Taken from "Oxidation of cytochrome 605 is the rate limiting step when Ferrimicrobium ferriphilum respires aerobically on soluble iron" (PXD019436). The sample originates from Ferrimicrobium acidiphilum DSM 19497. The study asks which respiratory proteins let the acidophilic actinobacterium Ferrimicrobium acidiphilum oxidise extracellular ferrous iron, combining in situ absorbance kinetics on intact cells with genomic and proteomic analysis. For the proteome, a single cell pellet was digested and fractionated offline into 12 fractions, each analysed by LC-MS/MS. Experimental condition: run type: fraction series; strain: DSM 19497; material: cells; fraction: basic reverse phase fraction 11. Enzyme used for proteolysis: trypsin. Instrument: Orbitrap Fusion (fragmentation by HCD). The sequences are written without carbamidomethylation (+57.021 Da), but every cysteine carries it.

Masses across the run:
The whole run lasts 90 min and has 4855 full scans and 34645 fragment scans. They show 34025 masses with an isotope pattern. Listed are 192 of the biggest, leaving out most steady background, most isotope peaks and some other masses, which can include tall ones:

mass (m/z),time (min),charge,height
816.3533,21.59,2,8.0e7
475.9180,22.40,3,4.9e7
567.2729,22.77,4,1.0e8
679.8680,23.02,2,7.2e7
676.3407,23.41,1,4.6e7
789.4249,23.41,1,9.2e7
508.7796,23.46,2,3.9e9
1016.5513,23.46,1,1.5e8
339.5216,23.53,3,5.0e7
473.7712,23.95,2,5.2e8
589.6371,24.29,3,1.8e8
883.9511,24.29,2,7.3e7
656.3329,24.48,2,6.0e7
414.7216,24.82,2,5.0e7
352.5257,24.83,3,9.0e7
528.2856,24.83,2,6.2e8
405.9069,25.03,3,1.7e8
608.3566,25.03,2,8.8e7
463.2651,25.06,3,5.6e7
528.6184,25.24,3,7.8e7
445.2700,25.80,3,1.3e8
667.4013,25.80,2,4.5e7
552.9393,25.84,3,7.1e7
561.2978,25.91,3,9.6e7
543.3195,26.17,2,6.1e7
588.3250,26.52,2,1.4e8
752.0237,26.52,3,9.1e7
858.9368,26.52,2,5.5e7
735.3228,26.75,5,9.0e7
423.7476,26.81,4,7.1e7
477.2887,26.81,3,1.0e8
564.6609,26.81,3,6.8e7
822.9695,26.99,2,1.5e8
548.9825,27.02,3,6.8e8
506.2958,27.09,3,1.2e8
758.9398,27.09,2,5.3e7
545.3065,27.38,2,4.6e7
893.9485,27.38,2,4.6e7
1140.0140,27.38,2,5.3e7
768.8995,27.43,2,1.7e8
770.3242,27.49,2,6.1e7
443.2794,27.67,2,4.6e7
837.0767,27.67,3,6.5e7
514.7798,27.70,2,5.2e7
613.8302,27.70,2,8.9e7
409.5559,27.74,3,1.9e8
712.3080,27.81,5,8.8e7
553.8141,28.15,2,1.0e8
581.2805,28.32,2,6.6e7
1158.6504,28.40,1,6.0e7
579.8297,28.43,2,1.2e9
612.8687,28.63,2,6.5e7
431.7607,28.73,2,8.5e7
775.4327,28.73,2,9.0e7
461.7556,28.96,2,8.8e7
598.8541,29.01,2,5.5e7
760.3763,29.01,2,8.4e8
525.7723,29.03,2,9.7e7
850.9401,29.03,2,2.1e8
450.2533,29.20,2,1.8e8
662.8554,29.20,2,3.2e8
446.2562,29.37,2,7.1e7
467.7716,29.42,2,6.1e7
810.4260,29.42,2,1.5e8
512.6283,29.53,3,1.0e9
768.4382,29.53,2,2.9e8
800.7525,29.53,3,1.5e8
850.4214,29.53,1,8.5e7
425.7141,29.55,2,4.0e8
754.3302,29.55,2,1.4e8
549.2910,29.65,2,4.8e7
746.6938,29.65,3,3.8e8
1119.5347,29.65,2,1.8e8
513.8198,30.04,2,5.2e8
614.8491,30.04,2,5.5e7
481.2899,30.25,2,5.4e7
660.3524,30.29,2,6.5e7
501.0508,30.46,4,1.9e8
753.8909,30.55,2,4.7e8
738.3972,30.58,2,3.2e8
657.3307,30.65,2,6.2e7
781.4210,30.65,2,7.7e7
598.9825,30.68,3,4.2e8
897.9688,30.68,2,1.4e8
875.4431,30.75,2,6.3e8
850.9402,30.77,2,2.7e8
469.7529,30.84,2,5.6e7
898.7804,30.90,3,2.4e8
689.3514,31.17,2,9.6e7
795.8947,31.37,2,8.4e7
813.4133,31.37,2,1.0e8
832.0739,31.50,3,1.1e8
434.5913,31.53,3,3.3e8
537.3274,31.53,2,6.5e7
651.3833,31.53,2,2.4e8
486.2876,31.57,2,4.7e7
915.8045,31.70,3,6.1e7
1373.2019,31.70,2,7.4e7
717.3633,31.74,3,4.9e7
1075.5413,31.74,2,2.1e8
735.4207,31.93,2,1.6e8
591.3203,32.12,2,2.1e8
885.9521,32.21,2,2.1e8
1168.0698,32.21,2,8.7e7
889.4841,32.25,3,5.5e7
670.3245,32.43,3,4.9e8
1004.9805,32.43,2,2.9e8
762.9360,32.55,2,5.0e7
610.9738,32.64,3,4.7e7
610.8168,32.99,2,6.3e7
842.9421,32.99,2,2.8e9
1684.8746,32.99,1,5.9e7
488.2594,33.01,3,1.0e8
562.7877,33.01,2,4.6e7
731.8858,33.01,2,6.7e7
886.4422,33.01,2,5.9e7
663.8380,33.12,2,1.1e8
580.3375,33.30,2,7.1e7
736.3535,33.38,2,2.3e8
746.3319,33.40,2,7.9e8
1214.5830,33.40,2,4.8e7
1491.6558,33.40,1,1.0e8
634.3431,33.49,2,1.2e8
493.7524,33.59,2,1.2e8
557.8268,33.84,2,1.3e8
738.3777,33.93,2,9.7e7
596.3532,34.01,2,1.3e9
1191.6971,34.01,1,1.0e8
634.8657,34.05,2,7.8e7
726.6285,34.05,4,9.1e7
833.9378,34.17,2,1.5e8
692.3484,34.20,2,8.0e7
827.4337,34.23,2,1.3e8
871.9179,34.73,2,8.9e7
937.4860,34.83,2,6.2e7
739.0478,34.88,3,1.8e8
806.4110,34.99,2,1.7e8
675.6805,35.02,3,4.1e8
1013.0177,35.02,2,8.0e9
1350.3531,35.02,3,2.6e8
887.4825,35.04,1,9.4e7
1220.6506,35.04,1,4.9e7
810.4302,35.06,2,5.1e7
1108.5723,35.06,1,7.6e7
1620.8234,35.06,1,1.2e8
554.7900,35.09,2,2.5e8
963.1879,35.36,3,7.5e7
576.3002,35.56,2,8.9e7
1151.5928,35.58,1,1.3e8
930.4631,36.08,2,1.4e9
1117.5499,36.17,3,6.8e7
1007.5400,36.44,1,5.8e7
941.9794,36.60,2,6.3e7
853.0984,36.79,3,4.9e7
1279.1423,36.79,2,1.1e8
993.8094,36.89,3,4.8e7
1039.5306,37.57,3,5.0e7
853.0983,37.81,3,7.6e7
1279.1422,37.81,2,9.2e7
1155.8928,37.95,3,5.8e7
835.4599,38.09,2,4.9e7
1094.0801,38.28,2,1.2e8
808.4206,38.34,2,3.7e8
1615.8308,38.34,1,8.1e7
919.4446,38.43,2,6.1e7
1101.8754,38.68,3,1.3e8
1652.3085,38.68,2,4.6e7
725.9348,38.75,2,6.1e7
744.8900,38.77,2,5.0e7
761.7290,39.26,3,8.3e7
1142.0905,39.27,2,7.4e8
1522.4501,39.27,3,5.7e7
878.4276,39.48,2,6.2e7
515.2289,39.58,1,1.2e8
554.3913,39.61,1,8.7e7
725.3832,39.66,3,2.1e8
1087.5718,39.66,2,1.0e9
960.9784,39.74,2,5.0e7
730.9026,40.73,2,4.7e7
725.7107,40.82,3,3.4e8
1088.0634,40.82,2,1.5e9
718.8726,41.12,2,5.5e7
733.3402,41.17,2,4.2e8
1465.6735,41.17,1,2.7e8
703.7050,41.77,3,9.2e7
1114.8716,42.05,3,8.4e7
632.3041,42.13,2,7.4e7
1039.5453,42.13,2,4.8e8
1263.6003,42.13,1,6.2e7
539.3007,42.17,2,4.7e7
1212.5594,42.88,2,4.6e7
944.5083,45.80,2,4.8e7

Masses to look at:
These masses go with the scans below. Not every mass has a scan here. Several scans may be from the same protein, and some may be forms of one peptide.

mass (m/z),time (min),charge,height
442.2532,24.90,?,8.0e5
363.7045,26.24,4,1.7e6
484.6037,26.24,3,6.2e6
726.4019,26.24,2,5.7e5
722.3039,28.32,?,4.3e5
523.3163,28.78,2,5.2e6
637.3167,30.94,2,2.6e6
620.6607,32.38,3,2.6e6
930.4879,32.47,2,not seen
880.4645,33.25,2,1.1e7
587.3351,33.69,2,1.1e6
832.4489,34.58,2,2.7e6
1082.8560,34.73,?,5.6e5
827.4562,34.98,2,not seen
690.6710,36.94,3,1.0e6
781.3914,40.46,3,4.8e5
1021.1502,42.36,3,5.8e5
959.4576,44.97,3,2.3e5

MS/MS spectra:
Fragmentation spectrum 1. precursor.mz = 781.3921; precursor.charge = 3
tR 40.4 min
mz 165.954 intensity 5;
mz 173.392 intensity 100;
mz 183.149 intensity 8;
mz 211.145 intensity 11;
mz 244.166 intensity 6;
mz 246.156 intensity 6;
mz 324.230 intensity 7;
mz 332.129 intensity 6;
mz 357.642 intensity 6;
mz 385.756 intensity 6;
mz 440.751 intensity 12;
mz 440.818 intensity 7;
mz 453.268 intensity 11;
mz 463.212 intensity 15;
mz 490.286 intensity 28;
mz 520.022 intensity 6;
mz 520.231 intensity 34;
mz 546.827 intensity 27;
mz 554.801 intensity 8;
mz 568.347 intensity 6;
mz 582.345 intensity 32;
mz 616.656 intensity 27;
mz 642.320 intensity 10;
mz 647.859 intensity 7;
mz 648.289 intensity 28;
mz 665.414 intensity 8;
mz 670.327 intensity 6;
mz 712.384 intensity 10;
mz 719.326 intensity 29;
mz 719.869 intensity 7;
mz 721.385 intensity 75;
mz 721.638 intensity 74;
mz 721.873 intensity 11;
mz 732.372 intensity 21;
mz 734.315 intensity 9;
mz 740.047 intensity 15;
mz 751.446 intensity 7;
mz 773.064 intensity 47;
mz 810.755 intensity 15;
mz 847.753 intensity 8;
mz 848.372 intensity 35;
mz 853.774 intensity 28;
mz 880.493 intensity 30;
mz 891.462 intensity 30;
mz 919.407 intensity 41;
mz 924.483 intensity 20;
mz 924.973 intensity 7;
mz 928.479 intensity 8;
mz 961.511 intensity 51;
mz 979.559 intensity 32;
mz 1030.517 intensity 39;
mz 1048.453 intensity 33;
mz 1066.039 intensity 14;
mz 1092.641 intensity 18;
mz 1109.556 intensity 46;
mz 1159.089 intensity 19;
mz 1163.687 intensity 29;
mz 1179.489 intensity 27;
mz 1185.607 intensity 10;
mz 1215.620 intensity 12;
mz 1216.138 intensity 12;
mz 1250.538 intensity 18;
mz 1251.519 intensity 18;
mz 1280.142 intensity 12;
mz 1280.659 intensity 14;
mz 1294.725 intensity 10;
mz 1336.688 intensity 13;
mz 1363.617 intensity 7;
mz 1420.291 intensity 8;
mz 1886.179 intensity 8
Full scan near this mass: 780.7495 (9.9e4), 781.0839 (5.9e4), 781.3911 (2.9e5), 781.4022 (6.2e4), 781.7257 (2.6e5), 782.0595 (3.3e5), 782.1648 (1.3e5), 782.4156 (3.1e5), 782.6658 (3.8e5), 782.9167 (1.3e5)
Top hit: ERIPALAEVLAMEAEAQGGCAR
Match probability: 99%
Source protein: 1,2-epoxyphenylacetyl-CoA isomerase (paaG1, A0A0D8FU83)
Peak identities: y2 246.156, y4 463.212, y5 520.231, y6 648.289, y7 719.326, y8 848.372, y9 919.407, y10 1048.453, y11 1179.489, y12 1250.538, y13 1363.617, b7 751.446, b8 880.493, b8²⁺ 440.751, b9 979.559, b9²⁺ 490.286, b10 1092.641, b10²⁺ 546.827, b11 1163.687, b11²⁺ 582.345, b12 1294.725, b12²⁺ 647.859, b13²⁺ 712.384, int AME 332.129

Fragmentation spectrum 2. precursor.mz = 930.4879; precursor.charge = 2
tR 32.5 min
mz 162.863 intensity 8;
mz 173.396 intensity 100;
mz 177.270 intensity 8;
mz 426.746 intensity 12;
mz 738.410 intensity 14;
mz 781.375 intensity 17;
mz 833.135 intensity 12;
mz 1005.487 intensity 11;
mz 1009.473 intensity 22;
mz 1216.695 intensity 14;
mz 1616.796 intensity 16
Top hit: LWSDAAHLDIPAPTGAPK
Match probability: 60%
Source protein: Ribosomal silencing factor RsfS (rsfS, A0A0D8FYF7), if the peptide is right
Peak identities: y8 738.410, b7 781.375, b9 1009.473, b16 1616.796

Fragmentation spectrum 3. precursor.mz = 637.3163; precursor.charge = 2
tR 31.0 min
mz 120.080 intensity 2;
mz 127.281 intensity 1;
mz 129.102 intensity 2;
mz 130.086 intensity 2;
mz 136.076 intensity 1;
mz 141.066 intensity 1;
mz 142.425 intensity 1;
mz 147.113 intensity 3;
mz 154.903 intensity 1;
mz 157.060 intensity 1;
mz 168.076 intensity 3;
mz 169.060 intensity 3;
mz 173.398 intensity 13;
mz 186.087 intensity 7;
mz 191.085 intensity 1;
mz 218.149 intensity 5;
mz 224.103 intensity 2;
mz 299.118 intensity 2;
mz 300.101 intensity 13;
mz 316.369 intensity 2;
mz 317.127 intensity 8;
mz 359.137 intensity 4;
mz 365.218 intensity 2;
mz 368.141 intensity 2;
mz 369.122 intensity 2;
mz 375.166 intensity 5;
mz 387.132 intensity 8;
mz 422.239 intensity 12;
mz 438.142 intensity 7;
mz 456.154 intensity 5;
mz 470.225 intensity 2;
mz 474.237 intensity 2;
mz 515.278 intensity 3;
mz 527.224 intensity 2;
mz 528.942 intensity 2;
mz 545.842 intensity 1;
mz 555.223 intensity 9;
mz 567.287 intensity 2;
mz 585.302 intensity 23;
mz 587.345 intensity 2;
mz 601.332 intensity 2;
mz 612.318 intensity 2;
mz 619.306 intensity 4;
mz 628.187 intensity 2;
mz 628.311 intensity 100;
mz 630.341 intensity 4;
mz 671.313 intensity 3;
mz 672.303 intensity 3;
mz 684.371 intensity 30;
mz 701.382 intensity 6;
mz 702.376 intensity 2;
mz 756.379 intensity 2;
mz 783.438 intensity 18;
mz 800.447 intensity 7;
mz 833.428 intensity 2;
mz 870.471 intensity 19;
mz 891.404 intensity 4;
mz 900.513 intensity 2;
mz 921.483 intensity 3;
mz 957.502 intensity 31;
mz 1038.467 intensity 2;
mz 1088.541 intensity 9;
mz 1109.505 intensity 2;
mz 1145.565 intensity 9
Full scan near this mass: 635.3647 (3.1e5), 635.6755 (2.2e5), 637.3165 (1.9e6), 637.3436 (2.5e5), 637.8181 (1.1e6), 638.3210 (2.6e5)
Top hit: QGMSSVVYGFAK
Match probability: 99%
Source protein: GTPase Obg (obg, A0A0D8FXR1)
Peak identities: y1 147.113, y2 218.149, y3 365.218, y4 422.239, y5 585.302, y6 684.371, y7 783.438, y8 870.471, y9 957.502, y10 1088.541, y11 1145.565, b2 186.087, b3 317.127, y1-H2O 129.102, y1-NH3 130.086, b2-H2O 168.076, b2-NH3 169.060, b3-H2O 299.118, b3-NH3 300.101, b4-NH3 387.132, b7-H2O 671.313, b7-NH3 672.303, b9-H2O 891.404, b10-H2O 1038.467, b11-H2O 1109.505, prec-H2O²⁺ 628.311, immonium F 120.080, immonium Y 136.076

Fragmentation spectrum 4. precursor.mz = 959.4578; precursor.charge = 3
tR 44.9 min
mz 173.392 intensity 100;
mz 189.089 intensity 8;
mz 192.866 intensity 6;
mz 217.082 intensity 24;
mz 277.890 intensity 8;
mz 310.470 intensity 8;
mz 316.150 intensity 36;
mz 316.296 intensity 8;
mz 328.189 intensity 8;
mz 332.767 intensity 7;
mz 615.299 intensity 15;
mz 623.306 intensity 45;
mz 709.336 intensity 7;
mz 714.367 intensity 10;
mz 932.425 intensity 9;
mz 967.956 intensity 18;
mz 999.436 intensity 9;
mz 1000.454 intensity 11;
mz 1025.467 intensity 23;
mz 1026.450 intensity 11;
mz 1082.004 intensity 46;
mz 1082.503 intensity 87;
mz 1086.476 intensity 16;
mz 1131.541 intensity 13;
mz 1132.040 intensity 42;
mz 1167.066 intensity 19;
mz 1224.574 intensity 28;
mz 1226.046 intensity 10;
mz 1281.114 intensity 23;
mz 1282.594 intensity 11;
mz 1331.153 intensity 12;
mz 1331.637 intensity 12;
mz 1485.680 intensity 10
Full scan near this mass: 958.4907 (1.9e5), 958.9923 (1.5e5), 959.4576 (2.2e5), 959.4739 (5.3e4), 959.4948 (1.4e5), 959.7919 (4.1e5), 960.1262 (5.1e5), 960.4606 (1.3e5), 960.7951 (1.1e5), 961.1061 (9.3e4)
Top hit: SEVLDAVLDAGAHLGNDISGFGDPDYTK
Match probability: 90%
Source protein: Dihydropteroate synthase (folP2, A0A0D8FU35)
Peak identities: y5 623.306, y9 999.436, y10 1086.476, y18²⁺ 932.425, y19²⁺ 967.956, y20²⁺ 1025.467, y21²⁺ 1082.004, y22²⁺ 1131.541, y23²⁺ 1167.066, y24²⁺ 1224.574, y25²⁺ 1281.114, b2 217.082, b3 316.150, b6 615.299, b7 714.367, a2 189.089, int VLD 328.189, y21²⁺ iso1 1082.503

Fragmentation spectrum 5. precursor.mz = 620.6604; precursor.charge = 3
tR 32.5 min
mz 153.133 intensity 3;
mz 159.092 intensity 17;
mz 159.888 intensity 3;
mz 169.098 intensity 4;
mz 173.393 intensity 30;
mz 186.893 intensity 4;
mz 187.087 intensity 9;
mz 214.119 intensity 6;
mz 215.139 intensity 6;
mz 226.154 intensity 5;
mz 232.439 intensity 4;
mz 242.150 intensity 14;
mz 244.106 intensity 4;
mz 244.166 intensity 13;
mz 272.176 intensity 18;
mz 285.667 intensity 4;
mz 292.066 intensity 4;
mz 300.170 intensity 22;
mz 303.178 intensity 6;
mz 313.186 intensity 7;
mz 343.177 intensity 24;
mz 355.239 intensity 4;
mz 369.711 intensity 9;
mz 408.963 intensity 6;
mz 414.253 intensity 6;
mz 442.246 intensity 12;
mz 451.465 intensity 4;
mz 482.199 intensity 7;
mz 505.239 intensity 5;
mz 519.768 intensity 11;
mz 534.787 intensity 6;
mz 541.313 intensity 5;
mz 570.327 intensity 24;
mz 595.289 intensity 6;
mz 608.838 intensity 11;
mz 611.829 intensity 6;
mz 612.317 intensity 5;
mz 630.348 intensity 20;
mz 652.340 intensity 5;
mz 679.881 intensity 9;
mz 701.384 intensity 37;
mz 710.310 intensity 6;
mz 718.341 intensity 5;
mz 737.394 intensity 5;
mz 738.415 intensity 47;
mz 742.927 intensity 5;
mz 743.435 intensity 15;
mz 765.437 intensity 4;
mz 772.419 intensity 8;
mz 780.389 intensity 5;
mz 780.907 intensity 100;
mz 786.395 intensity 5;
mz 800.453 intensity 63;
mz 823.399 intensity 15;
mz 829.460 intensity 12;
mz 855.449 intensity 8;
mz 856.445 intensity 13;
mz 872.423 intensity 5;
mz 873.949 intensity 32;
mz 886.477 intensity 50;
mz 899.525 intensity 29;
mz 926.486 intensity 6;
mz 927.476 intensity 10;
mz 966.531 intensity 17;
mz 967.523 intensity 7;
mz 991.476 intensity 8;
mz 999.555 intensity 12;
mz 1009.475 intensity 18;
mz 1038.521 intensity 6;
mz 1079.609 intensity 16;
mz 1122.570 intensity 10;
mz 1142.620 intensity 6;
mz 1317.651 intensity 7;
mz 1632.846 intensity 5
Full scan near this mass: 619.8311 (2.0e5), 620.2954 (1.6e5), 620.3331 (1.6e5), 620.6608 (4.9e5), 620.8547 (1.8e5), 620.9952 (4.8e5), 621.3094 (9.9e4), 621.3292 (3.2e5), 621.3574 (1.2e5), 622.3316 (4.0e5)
Top hit: LWSDAAHLDIPAPTGAPK
Match probability: 99%
Source protein: Ribosomal silencing factor RsfS (rsfS, A0A0D8FYF7)
Peak identities: y2 244.166, y6 570.327, y6²⁺ 285.667, y8 738.415, y8²⁺ 369.711, y10 966.531, y11 1079.609, y12²⁺ 608.838, y14²⁺ 679.881, y15²⁺ 737.394, y16²⁺ 780.907, y17²⁺ 873.949, b2 300.170, b9 1009.475, b9²⁺ 505.239, b10 1122.570, y2-H2O 226.154, b9-H2O 991.476, a2 272.176, int PA 169.098, immonium W 159.092
Likely interfering peptide: VGWVVAPSDIAK/2 at m/z 621.35, with b3 343.177, b4 442.246, b5 541.313, y6 630.348, y7 701.384, y8 800.453, y9 899.525, y11 1142.620

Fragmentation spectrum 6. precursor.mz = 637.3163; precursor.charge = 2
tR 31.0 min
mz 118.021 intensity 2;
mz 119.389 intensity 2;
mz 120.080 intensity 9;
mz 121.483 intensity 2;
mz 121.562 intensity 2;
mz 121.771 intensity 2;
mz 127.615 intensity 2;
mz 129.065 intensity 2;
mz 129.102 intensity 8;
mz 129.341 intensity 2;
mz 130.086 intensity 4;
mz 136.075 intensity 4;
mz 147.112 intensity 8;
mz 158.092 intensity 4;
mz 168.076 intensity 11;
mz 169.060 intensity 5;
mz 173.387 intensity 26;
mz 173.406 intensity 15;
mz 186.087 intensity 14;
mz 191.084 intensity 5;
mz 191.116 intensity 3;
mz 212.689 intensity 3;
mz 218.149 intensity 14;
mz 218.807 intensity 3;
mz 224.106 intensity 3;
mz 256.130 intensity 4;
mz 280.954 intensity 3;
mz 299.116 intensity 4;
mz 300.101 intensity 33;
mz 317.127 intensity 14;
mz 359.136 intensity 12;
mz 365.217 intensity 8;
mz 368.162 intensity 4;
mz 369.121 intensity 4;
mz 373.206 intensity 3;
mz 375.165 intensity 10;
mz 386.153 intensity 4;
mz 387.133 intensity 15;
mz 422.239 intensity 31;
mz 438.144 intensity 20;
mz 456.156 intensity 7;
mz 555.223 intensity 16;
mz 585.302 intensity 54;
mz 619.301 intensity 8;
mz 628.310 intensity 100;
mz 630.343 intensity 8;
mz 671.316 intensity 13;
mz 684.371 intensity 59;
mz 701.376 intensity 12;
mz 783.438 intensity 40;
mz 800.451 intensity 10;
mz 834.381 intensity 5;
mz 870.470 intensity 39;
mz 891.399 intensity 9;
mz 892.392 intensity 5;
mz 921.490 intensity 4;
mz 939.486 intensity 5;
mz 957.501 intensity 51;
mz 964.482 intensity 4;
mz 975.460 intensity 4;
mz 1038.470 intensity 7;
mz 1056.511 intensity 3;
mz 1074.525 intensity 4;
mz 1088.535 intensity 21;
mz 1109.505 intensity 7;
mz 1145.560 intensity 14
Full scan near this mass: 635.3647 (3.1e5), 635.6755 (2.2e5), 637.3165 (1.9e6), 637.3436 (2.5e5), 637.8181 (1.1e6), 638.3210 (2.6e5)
Same precursor as scan 3 and at about the same time. Recurring here: scan 3's y4, y5, y6, y7, y8, y9, y10 and y11.
Top hit: QGMSSVVYGFAK
Match probability: 99%
Source protein: GTPase Obg (obg, A0A0D8FXR1)
Peak identities: y1 147.112, y2 218.149, y3 365.217, y4 422.239, y5 585.302, y6 684.371, y7 783.438, y8 870.470, y9 957.501, y10 1088.535, y11 1145.560, b2 186.087, b3 317.127, y1-H2O 129.102, y1-NH3 130.086, y9-H2O 939.486, b2-H2O 168.076, b2-NH3 169.060, b3-H2O 299.116, b3-NH3 300.101, b4-NH3 387.133, b7-H2O 671.316, b8-H2O 834.381, b9-H2O 891.399, b9-NH3 892.392, b10-H2O 1038.470, b11-H2O 1109.505, a2 158.092, prec-H2O²⁺ 628.310, int YGF 368.162, int SSVV 373.206, immonium F 120.080, immonium Y 136.075

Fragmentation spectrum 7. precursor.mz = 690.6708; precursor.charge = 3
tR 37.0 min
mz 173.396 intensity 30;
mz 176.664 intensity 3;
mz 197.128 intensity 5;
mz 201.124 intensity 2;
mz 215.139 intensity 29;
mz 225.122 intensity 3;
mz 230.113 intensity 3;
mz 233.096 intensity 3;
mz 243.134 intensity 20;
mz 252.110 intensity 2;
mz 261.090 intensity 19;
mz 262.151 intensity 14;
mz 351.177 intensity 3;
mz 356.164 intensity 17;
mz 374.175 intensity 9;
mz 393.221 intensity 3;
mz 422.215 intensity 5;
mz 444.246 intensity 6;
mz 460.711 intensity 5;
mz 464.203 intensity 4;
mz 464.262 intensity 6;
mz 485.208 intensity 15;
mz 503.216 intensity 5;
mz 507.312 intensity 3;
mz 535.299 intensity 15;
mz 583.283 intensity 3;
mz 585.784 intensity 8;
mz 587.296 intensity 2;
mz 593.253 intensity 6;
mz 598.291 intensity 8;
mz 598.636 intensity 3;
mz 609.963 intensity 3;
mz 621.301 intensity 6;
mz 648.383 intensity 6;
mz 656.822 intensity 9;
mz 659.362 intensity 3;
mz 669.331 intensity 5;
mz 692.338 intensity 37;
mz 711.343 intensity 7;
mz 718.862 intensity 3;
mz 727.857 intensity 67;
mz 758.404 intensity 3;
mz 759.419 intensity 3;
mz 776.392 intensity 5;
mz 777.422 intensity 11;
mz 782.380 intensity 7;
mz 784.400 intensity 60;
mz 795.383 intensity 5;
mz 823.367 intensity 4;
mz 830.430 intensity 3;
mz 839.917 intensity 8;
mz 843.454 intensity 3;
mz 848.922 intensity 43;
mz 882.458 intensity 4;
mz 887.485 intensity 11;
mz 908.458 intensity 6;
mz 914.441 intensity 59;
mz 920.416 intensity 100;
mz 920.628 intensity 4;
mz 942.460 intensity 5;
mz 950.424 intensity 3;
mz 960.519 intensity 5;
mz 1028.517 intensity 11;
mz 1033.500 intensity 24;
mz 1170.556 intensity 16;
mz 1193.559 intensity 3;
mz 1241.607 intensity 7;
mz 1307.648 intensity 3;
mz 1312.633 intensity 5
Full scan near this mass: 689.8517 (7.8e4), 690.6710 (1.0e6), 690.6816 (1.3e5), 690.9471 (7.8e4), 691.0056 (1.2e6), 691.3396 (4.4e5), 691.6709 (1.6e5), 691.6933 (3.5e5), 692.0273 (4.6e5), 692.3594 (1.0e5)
Top hit: ELMELAAAAHLPMVESDSR
Match probability: 99%
Source protein: Uncharacterized protein (FEAC_07740, A0A0D8FVP2)
Peak identities: y2 262.151, y5 593.253, y7 823.367, y8 920.416, y8²⁺ 460.711, y9 1033.500, y10 1170.556, y10²⁺ 585.784, y11²⁺ 621.301, y12 1312.633, y12²⁺ 656.822, y13²⁺ 692.338, y14²⁺ 727.857, y15²⁺ 784.400, y16²⁺ 848.922, y17²⁺ 914.441, y17³⁺ 609.963, b2 243.134, b3 374.175, b4 503.216, y16-H2O²⁺ 839.917, b2-H2O 225.122, b3-H2O 356.164, b4-H2O 485.208, b5-H2O 598.291, b6-H2O 669.331, a2 215.139, int ME-CO 233.096, int ME 261.090, int AAAH 351.177

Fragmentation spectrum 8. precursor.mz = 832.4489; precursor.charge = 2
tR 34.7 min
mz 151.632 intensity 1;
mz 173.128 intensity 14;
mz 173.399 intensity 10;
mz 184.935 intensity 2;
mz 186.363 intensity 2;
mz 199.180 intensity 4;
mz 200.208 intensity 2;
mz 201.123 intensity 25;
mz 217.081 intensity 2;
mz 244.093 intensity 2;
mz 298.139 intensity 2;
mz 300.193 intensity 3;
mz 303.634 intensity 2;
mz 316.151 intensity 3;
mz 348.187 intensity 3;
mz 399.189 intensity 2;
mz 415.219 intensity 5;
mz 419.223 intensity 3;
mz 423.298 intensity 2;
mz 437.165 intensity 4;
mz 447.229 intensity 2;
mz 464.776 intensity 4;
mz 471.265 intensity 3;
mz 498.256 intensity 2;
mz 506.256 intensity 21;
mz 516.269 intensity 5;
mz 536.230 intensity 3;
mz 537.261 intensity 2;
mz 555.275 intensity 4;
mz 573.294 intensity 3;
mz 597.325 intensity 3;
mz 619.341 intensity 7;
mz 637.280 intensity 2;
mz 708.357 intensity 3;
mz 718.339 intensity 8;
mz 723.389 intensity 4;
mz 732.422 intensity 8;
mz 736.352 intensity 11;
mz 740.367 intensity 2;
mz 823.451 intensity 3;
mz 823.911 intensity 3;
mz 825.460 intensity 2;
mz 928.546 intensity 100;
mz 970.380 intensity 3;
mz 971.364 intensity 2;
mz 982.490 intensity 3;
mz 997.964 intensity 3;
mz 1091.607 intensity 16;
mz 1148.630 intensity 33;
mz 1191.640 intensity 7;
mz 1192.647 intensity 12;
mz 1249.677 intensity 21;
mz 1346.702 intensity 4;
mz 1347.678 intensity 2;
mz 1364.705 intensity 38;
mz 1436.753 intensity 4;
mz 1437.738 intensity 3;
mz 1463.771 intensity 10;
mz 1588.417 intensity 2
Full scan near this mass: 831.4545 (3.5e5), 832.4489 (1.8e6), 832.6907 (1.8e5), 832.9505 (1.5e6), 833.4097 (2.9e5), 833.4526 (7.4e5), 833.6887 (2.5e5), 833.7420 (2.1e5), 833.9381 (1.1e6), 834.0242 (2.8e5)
Top hit: SLVDTGYPVLISASNK
Match probability: 99%
Source protein: Dihydropteroate synthase (folP2, A0A0D8FU35)
Peak identities: y3 348.187, y4 419.223, y5 506.256, y6 619.341, y7 732.422, y9 928.546, y9²⁺ 464.776, y10 1091.607, y11 1148.630, y12 1249.677, y13 1364.705, y14 1463.771, b2 201.123, b3 300.193, b4 415.219, b5 516.269, b7 736.352, y13-H2O 1346.702, y13-NH3 1347.678, y14-H2O²⁺ 723.389, b5-H2O 498.256, b6-H2O 555.275, b7-H2O 718.339, a2 173.128, a7 708.357, prec-H2O²⁺ 823.451, int DT 217.081, int VDT-H2O 298.139, int VDT 316.151, int PVLI 423.298, int DTGY 437.165

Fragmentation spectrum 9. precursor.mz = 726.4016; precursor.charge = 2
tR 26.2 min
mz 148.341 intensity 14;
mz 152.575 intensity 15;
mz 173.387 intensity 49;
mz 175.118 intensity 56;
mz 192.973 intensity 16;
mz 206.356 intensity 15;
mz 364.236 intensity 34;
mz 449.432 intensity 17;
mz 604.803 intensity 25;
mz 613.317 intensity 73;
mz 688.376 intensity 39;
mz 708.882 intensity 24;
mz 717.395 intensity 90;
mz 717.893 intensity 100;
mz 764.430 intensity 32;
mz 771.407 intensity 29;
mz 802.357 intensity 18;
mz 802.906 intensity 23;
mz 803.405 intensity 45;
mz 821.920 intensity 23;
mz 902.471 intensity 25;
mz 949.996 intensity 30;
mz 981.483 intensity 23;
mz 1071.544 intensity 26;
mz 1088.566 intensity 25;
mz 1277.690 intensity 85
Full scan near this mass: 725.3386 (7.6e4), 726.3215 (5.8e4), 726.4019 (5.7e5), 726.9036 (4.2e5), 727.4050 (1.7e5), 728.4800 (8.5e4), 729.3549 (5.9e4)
Top hit: LLHSVVDELRDR
Match probability: 99%
Source protein: Ribosomal silencing factor RsfS (rsfS, A0A0D8FYF7)
Peak identities: y1 175.118, y5 688.376, y6 803.405, y7 902.471, y9 1088.566, y10²⁺ 613.317, b3 364.236, b7 764.430, b11 1277.690, y9-NH3 1071.544, y10-NH3²⁺ 604.803, prec-H2O²⁺ 717.395, prec-NH3²⁺ 717.893

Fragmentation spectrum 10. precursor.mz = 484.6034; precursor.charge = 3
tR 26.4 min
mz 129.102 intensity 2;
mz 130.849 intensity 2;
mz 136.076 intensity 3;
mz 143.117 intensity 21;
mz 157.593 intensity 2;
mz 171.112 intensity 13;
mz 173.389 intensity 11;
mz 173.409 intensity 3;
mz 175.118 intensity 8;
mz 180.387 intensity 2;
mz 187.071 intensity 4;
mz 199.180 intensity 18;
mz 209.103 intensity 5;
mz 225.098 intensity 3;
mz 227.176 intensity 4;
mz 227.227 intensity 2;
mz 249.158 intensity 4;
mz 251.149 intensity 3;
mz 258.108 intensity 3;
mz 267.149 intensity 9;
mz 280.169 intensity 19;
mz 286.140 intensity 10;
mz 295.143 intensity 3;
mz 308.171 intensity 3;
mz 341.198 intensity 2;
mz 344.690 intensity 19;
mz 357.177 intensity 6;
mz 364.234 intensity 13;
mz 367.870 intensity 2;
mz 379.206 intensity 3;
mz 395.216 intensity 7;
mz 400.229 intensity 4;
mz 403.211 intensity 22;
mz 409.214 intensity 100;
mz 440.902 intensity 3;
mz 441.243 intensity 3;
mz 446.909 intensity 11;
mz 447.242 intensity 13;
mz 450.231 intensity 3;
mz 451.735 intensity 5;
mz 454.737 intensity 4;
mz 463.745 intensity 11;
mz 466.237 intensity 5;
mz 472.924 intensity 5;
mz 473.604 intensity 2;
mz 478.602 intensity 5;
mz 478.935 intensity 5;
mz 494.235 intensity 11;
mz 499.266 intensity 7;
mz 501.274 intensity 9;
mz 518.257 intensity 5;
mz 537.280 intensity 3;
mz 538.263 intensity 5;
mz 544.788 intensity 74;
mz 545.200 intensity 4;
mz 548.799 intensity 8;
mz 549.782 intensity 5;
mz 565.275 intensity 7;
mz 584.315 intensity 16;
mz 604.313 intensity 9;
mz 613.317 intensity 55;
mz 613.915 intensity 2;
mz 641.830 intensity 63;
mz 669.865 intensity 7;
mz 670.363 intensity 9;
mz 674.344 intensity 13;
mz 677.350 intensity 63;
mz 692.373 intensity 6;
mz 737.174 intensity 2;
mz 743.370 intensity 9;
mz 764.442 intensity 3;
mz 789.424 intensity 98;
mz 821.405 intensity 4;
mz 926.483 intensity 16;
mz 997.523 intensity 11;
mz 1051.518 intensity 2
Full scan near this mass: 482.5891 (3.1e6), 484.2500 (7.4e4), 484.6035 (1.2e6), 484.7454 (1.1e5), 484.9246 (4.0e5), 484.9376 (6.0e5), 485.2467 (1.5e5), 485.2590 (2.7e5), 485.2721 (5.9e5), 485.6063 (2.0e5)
Same neutral mass as scan 9, in a different charge state and at about the same time. Shared peaks include scan 9's b3, b7, y1 and y10²⁺.
Top hit: LLHSVVDELRDR
Match probability: 99%
Source protein: Ribosomal silencing factor RsfS (rsfS, A0A0D8FYF7)
Peak identities: y1 175.118, y4²⁺ 280.169, y5²⁺ 344.690, y7²⁺ 451.735, y8²⁺ 501.274, y9²⁺ 544.788, y10²⁺ 613.317, y10³⁺ 409.214, y11²⁺ 669.865, y11³⁺ 446.909, b2 227.176, b3 364.234, b7 764.442, b8²⁺ 447.242, y5-H2O 670.363, y10-H2O²⁺ 604.313, a2 199.180, prec-H2O³⁺ 478.602, prec-NH3³⁺ 478.935

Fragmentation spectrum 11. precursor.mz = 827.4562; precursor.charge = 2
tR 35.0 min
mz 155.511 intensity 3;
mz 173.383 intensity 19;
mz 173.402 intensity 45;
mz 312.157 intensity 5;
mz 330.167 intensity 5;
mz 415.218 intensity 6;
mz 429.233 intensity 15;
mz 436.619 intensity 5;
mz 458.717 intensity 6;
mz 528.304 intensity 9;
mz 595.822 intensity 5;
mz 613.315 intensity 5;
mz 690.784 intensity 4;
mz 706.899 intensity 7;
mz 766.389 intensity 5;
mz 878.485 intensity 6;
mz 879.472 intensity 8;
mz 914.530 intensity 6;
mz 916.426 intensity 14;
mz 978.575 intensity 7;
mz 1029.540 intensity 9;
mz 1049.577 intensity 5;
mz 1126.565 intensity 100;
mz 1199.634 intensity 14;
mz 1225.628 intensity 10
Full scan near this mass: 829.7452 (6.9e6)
Top hit: none found

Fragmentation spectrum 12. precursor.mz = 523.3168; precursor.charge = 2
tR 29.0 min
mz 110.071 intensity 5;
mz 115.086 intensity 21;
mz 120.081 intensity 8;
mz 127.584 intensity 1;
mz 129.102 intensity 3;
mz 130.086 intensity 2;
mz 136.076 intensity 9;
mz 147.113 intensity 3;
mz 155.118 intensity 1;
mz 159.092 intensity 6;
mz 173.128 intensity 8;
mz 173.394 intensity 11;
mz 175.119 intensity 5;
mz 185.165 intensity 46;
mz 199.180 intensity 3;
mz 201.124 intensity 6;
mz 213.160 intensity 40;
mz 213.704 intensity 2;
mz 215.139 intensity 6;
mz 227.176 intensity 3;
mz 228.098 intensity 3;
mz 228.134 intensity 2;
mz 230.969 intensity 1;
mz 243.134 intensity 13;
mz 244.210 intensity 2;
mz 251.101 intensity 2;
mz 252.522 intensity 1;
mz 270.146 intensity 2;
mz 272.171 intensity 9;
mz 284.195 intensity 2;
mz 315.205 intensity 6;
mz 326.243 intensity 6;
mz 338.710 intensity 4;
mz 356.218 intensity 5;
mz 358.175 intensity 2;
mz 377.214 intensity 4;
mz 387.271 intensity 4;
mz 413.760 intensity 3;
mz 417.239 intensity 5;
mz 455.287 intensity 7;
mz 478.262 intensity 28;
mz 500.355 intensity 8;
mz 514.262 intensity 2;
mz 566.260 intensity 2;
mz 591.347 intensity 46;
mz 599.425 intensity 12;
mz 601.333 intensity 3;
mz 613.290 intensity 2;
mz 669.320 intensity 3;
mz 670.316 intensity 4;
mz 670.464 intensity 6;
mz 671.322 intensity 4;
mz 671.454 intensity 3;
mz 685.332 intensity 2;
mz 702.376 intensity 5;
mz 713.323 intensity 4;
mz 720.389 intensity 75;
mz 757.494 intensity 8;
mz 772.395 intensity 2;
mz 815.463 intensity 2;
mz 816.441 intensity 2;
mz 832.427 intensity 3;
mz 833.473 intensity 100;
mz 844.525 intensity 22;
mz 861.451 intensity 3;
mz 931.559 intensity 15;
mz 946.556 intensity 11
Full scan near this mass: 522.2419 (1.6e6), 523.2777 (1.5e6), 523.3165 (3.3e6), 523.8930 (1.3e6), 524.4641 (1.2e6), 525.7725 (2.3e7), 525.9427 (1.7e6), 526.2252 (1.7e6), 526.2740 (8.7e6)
Top hit: VLIEITTTR
Match probability: 99%
Source protein: Putative pyridoxine/pyridoxamine 5'-phosphate oxidase (FEAC_14670, A0A0D8FV59)
Peak identities: y1 175.119, y3 377.214, y4 478.262, y5 591.347, y6 720.389, y7 833.473, y7²⁺ 417.239, y8 946.556, b2 213.160, b3 326.243, b4 455.287, y6-H2O 702.376, y7-H2O 815.463, y7-NH3 816.441, a2 185.165, int LI-CO 199.180, int IT 215.139, int LI 227.176, int IE 243.134, int LIE 356.218
Likely interfering peptide: LSSSAVLVIR/2 at m/z 522.82, with b2 201.124, y3 387.271, y4 500.355, y5 599.425, y6 670.464, y7 757.494, y8 844.525, y9 931.559

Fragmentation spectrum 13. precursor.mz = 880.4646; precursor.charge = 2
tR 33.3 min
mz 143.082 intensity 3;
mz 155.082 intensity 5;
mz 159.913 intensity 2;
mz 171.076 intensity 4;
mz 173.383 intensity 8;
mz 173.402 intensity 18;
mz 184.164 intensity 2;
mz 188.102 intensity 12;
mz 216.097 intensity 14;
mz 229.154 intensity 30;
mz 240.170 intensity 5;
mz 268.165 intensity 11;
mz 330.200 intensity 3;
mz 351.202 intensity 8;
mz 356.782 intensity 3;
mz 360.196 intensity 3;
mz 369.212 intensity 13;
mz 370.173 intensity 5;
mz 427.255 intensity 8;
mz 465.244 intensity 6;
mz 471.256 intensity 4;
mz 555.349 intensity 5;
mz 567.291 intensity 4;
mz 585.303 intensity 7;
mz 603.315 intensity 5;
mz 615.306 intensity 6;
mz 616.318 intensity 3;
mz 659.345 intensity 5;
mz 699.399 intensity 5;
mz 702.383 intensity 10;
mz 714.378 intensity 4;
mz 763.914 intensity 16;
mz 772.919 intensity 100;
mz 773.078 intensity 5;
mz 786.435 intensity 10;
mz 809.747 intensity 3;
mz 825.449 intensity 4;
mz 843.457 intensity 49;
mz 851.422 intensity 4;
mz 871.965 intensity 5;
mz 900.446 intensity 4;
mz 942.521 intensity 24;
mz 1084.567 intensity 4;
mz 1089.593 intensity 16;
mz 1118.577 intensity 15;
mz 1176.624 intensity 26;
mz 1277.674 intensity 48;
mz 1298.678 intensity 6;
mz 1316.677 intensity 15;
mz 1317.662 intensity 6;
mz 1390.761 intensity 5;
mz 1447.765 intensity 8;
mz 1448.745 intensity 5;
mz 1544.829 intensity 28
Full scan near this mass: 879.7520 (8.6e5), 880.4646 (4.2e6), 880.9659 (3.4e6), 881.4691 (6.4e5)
Top hit: NTPGITSFVGSGSKPTPL
Match probability: 99%
Source protein: Transcription termination/antitermination protein NusG (nusG, A0A0D8FWQ0)
Peak identities: y2 229.154, y3 330.200, y4 427.255, y5 555.349, y7 699.399, y8 786.435, y9 843.457, y10 942.521, y11 1089.593, y12 1176.624, y13 1277.674, y14 1390.761, y15 1447.765, y16 1544.829, y16²⁺ 772.919, b2 216.097, b4 370.173, y9-H2O 825.449, y16-H2O²⁺ 763.914, b5-H2O 465.244, b9-NH3 900.446, a2 188.102, int PG 155.082, int PGI 268.165, int TPGI 369.212, int PGITSF 603.315

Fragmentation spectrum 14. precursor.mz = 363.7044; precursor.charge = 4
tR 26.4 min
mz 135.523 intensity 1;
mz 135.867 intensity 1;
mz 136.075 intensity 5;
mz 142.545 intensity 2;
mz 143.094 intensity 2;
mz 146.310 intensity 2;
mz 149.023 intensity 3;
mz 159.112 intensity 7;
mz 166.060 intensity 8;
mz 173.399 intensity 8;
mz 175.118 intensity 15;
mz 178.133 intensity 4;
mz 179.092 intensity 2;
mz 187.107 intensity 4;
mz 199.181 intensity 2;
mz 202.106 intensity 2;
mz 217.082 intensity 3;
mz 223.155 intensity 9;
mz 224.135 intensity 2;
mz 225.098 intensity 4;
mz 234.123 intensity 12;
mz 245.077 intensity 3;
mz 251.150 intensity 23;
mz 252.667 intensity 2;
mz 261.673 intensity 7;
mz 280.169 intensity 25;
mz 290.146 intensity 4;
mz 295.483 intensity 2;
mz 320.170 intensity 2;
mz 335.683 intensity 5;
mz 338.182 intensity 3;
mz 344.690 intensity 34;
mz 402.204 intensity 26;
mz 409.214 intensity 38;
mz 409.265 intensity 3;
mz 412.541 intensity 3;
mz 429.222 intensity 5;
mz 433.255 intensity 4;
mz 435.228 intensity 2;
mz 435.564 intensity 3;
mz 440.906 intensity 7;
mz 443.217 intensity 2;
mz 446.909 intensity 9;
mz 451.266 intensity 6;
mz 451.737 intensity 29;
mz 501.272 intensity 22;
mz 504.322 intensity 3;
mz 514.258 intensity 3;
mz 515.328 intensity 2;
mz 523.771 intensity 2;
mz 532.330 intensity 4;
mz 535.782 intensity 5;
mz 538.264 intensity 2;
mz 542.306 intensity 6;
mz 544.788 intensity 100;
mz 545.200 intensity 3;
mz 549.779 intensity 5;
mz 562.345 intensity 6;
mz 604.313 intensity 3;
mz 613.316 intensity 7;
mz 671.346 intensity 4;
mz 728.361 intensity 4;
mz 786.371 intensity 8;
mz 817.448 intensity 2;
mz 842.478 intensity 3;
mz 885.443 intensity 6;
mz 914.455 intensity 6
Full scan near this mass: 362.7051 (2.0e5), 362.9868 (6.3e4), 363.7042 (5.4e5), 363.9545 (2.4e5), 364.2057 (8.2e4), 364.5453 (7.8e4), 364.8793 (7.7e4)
The same neutral mass as scan 10, in a different charge state and at about the same time. The peaks in common include that scan's y4²⁺, y5²⁺, y7²⁺, y8²⁺, y9²⁺, y10²⁺, y10³⁺ and y11³⁺.
Top hit: LLHSVVDELRDR
Match probability: 99%
Source protein: Ribosomal silencing factor RsfS (rsfS, A0A0D8FYF7)
Peak identities: y1 175.118, y2 290.146, y4²⁺ 280.169, y5²⁺ 344.690, y6²⁺ 402.204, y7²⁺ 451.737, y8²⁺ 501.272, y9²⁺ 544.788, y10²⁺ 613.316, y10³⁺ 409.214, y11³⁺ 446.909, b4 451.266, y3-NH3 429.222, y4-NH3 542.306, y5-NH3 671.346, y5-H2O²⁺ 335.683, y6-NH3 786.371, y7-NH3 885.443, y9-H2O²⁺ 535.782, y10-H2O²⁺ 604.313, b4-H2O 433.255, a2 199.181, int SV-CO 159.112, int SV 187.107, int DE-CO 217.082, int LH-CO 223.155, int HS 225.098, int DE 245.077, int LH 251.150, int LHS-H2O 320.170, int LHS 338.182, int DELR 514.258

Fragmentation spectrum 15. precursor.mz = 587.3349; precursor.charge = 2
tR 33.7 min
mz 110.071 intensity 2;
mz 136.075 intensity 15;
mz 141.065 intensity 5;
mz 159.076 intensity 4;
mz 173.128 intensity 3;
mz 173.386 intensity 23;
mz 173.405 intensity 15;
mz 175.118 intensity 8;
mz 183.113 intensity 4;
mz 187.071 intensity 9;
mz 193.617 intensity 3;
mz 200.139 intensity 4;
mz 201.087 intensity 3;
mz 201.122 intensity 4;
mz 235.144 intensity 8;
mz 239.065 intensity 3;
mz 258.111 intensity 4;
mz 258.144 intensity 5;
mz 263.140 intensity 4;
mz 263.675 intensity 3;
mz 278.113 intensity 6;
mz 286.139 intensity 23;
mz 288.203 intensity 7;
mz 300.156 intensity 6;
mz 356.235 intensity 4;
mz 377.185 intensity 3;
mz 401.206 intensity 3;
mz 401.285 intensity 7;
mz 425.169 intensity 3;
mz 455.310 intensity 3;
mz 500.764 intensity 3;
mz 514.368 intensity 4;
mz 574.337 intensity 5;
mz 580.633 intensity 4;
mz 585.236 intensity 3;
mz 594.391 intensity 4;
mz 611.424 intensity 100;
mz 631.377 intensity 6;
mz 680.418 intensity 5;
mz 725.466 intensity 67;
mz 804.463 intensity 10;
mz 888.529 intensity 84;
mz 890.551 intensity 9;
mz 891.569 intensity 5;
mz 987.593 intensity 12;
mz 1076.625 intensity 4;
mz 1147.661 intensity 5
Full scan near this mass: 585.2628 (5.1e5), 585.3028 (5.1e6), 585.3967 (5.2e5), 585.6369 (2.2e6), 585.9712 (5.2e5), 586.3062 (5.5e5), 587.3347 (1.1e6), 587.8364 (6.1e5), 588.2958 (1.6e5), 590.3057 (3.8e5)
Top hit: ADVYNPLILR
Match probability: 99%
Source protein: 1,2-epoxyphenylacetyl-CoA isomerase (paaG1, A0A0D8FU83)
Peak identities: y1 175.118, y2 288.203, y3 401.285, y4 514.368, y5 611.424, y6 725.466, y7 888.529, y8 987.593, b2 187.071, b3 286.139, y5-NH3 594.391, a2 159.076, a3 258.144, int VY-CO 235.144, int VY 263.140, int YN 278.113, immonium Y 136.075

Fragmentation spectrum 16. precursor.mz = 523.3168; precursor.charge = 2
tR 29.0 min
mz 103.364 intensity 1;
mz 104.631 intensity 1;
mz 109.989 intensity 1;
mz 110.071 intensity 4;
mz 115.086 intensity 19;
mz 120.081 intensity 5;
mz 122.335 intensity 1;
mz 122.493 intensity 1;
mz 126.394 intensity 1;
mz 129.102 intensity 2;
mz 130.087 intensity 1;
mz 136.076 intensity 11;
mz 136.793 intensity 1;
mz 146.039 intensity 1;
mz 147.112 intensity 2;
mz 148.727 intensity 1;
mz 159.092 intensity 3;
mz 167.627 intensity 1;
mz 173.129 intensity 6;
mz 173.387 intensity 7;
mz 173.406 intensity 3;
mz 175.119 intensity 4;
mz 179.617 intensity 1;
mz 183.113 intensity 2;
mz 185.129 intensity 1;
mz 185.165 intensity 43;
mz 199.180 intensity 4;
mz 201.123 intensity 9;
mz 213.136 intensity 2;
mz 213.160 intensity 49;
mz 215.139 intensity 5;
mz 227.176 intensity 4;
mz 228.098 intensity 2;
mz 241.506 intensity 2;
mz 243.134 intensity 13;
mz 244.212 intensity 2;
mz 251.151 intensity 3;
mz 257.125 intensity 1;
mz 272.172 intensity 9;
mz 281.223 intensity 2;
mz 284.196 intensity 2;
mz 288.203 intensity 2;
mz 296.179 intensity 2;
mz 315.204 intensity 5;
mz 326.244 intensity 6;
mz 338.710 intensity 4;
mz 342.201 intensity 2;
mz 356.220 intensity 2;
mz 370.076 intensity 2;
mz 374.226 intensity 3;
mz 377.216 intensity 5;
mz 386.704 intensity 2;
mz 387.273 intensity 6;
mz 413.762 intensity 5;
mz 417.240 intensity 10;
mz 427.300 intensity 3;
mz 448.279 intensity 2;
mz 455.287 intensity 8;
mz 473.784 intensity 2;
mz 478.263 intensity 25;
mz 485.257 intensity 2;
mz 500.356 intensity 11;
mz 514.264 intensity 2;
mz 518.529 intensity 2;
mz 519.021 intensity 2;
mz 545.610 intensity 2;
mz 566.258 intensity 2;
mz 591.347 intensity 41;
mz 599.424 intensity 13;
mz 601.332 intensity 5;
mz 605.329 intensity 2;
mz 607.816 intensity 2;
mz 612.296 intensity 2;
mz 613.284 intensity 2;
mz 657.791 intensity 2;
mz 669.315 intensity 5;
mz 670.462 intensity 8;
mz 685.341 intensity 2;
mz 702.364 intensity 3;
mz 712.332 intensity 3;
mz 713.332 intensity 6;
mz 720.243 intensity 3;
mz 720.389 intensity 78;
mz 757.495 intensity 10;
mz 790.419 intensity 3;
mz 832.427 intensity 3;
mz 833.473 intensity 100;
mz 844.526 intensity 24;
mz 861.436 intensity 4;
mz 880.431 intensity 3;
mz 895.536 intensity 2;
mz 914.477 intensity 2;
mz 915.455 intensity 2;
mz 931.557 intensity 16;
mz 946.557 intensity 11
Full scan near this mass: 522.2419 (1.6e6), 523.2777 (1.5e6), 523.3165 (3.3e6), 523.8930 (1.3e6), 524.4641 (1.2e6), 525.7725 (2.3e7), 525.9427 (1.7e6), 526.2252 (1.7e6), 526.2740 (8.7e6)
The same precursor as scan 12 and at about the same time. Shared peaks include scan 12's y1, y3, y4, y5, y6, y7, y7²⁺ and y8.
Top hit: VLIEITTTR
Match probability: 99%
Source protein: Putative pyridoxine/pyridoxamine 5'-phosphate oxidase (FEAC_14670, A0A0D8FV59)
Peak identities: y1 175.119, y3 377.216, y4 478.263, y5 591.347, y5²⁺ 296.179, y6 720.389, y7 833.473, y7²⁺ 417.240, y8 946.557, y8²⁺ 473.784, b2 213.160, b3 326.244, b4 455.287, a2 185.165, int LI-CO 199.180, int IT 215.139, int LI 227.176, int IE 243.134, int LIE 356.220
Likely interfering peptide: LSSSAVLVIR/2 at m/z 522.82, with b2 201.123, y2 288.203, y3 387.273, y4 500.356, y5 599.424, y6 670.462, y7 757.495, y8 844.526, y9 931.557

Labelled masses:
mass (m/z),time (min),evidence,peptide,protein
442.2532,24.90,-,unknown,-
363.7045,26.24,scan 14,LLHSVVDELRDR,rsfS
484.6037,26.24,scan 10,LLHSVVDELRDR,rsfS
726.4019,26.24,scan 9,LLHSVVDELRDR,rsfS
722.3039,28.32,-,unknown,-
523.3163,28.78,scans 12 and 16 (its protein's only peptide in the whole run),VLIEITTTR,Putative pyridoxine/pyridoxamine 5'-phosphate oxidase (A0A0D8FV59) (rests on one peptide)
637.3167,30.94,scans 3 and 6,QGMSSVVYGFAK,obg
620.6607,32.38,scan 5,LWSDAAHLDIPAPTGAPK,rsfS
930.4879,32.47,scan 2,LWSDAAHLDIPAPTGAPK (uncertain),"rsfS, if the peptide is right"
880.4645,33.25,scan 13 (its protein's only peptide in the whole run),NTPGITSFVGSGSKPTPL,nusG (rests on one peptide)
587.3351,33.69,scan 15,ADVYNPLILR,paaG1
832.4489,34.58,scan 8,SLVDTGYPVLISASNK,folP2
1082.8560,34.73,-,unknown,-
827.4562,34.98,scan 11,unknown,-
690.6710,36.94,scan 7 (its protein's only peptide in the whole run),ELMELAAAAHLPMVESDSR,Uncharacterized protein (A0A0D8FVP2) (rests on one peptide)
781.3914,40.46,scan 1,ERIPALAEVLAMEAEAQGGCAR,paaG1
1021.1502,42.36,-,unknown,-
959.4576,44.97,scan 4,SEVLDAVLDAGAHLGNDISGFGDPDYTK,folP2

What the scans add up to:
- Scans 1 and 15: 2 peptides of 1,2-epoxyphenylacetyl-CoA isomerase (paaG1, A0A0D8FU83). These scans cover residues 92-101 and 225-246 of its 268 residues.
- Scans 4 and 8: 2 peptides of Dihydropteroate synthase (folP2, A0A0D8FU35). These scans cover residues 100-127 and 206-221 of its 287 residues.
- Scans 5, 9, 10 and 14: 2 peptides of Ribosomal silencing factor RsfS (rsfS, A0A0D8FYF7). These scans cover residues 76-87 and 132-149 of its 149 residues. Scan 2 may belong here too.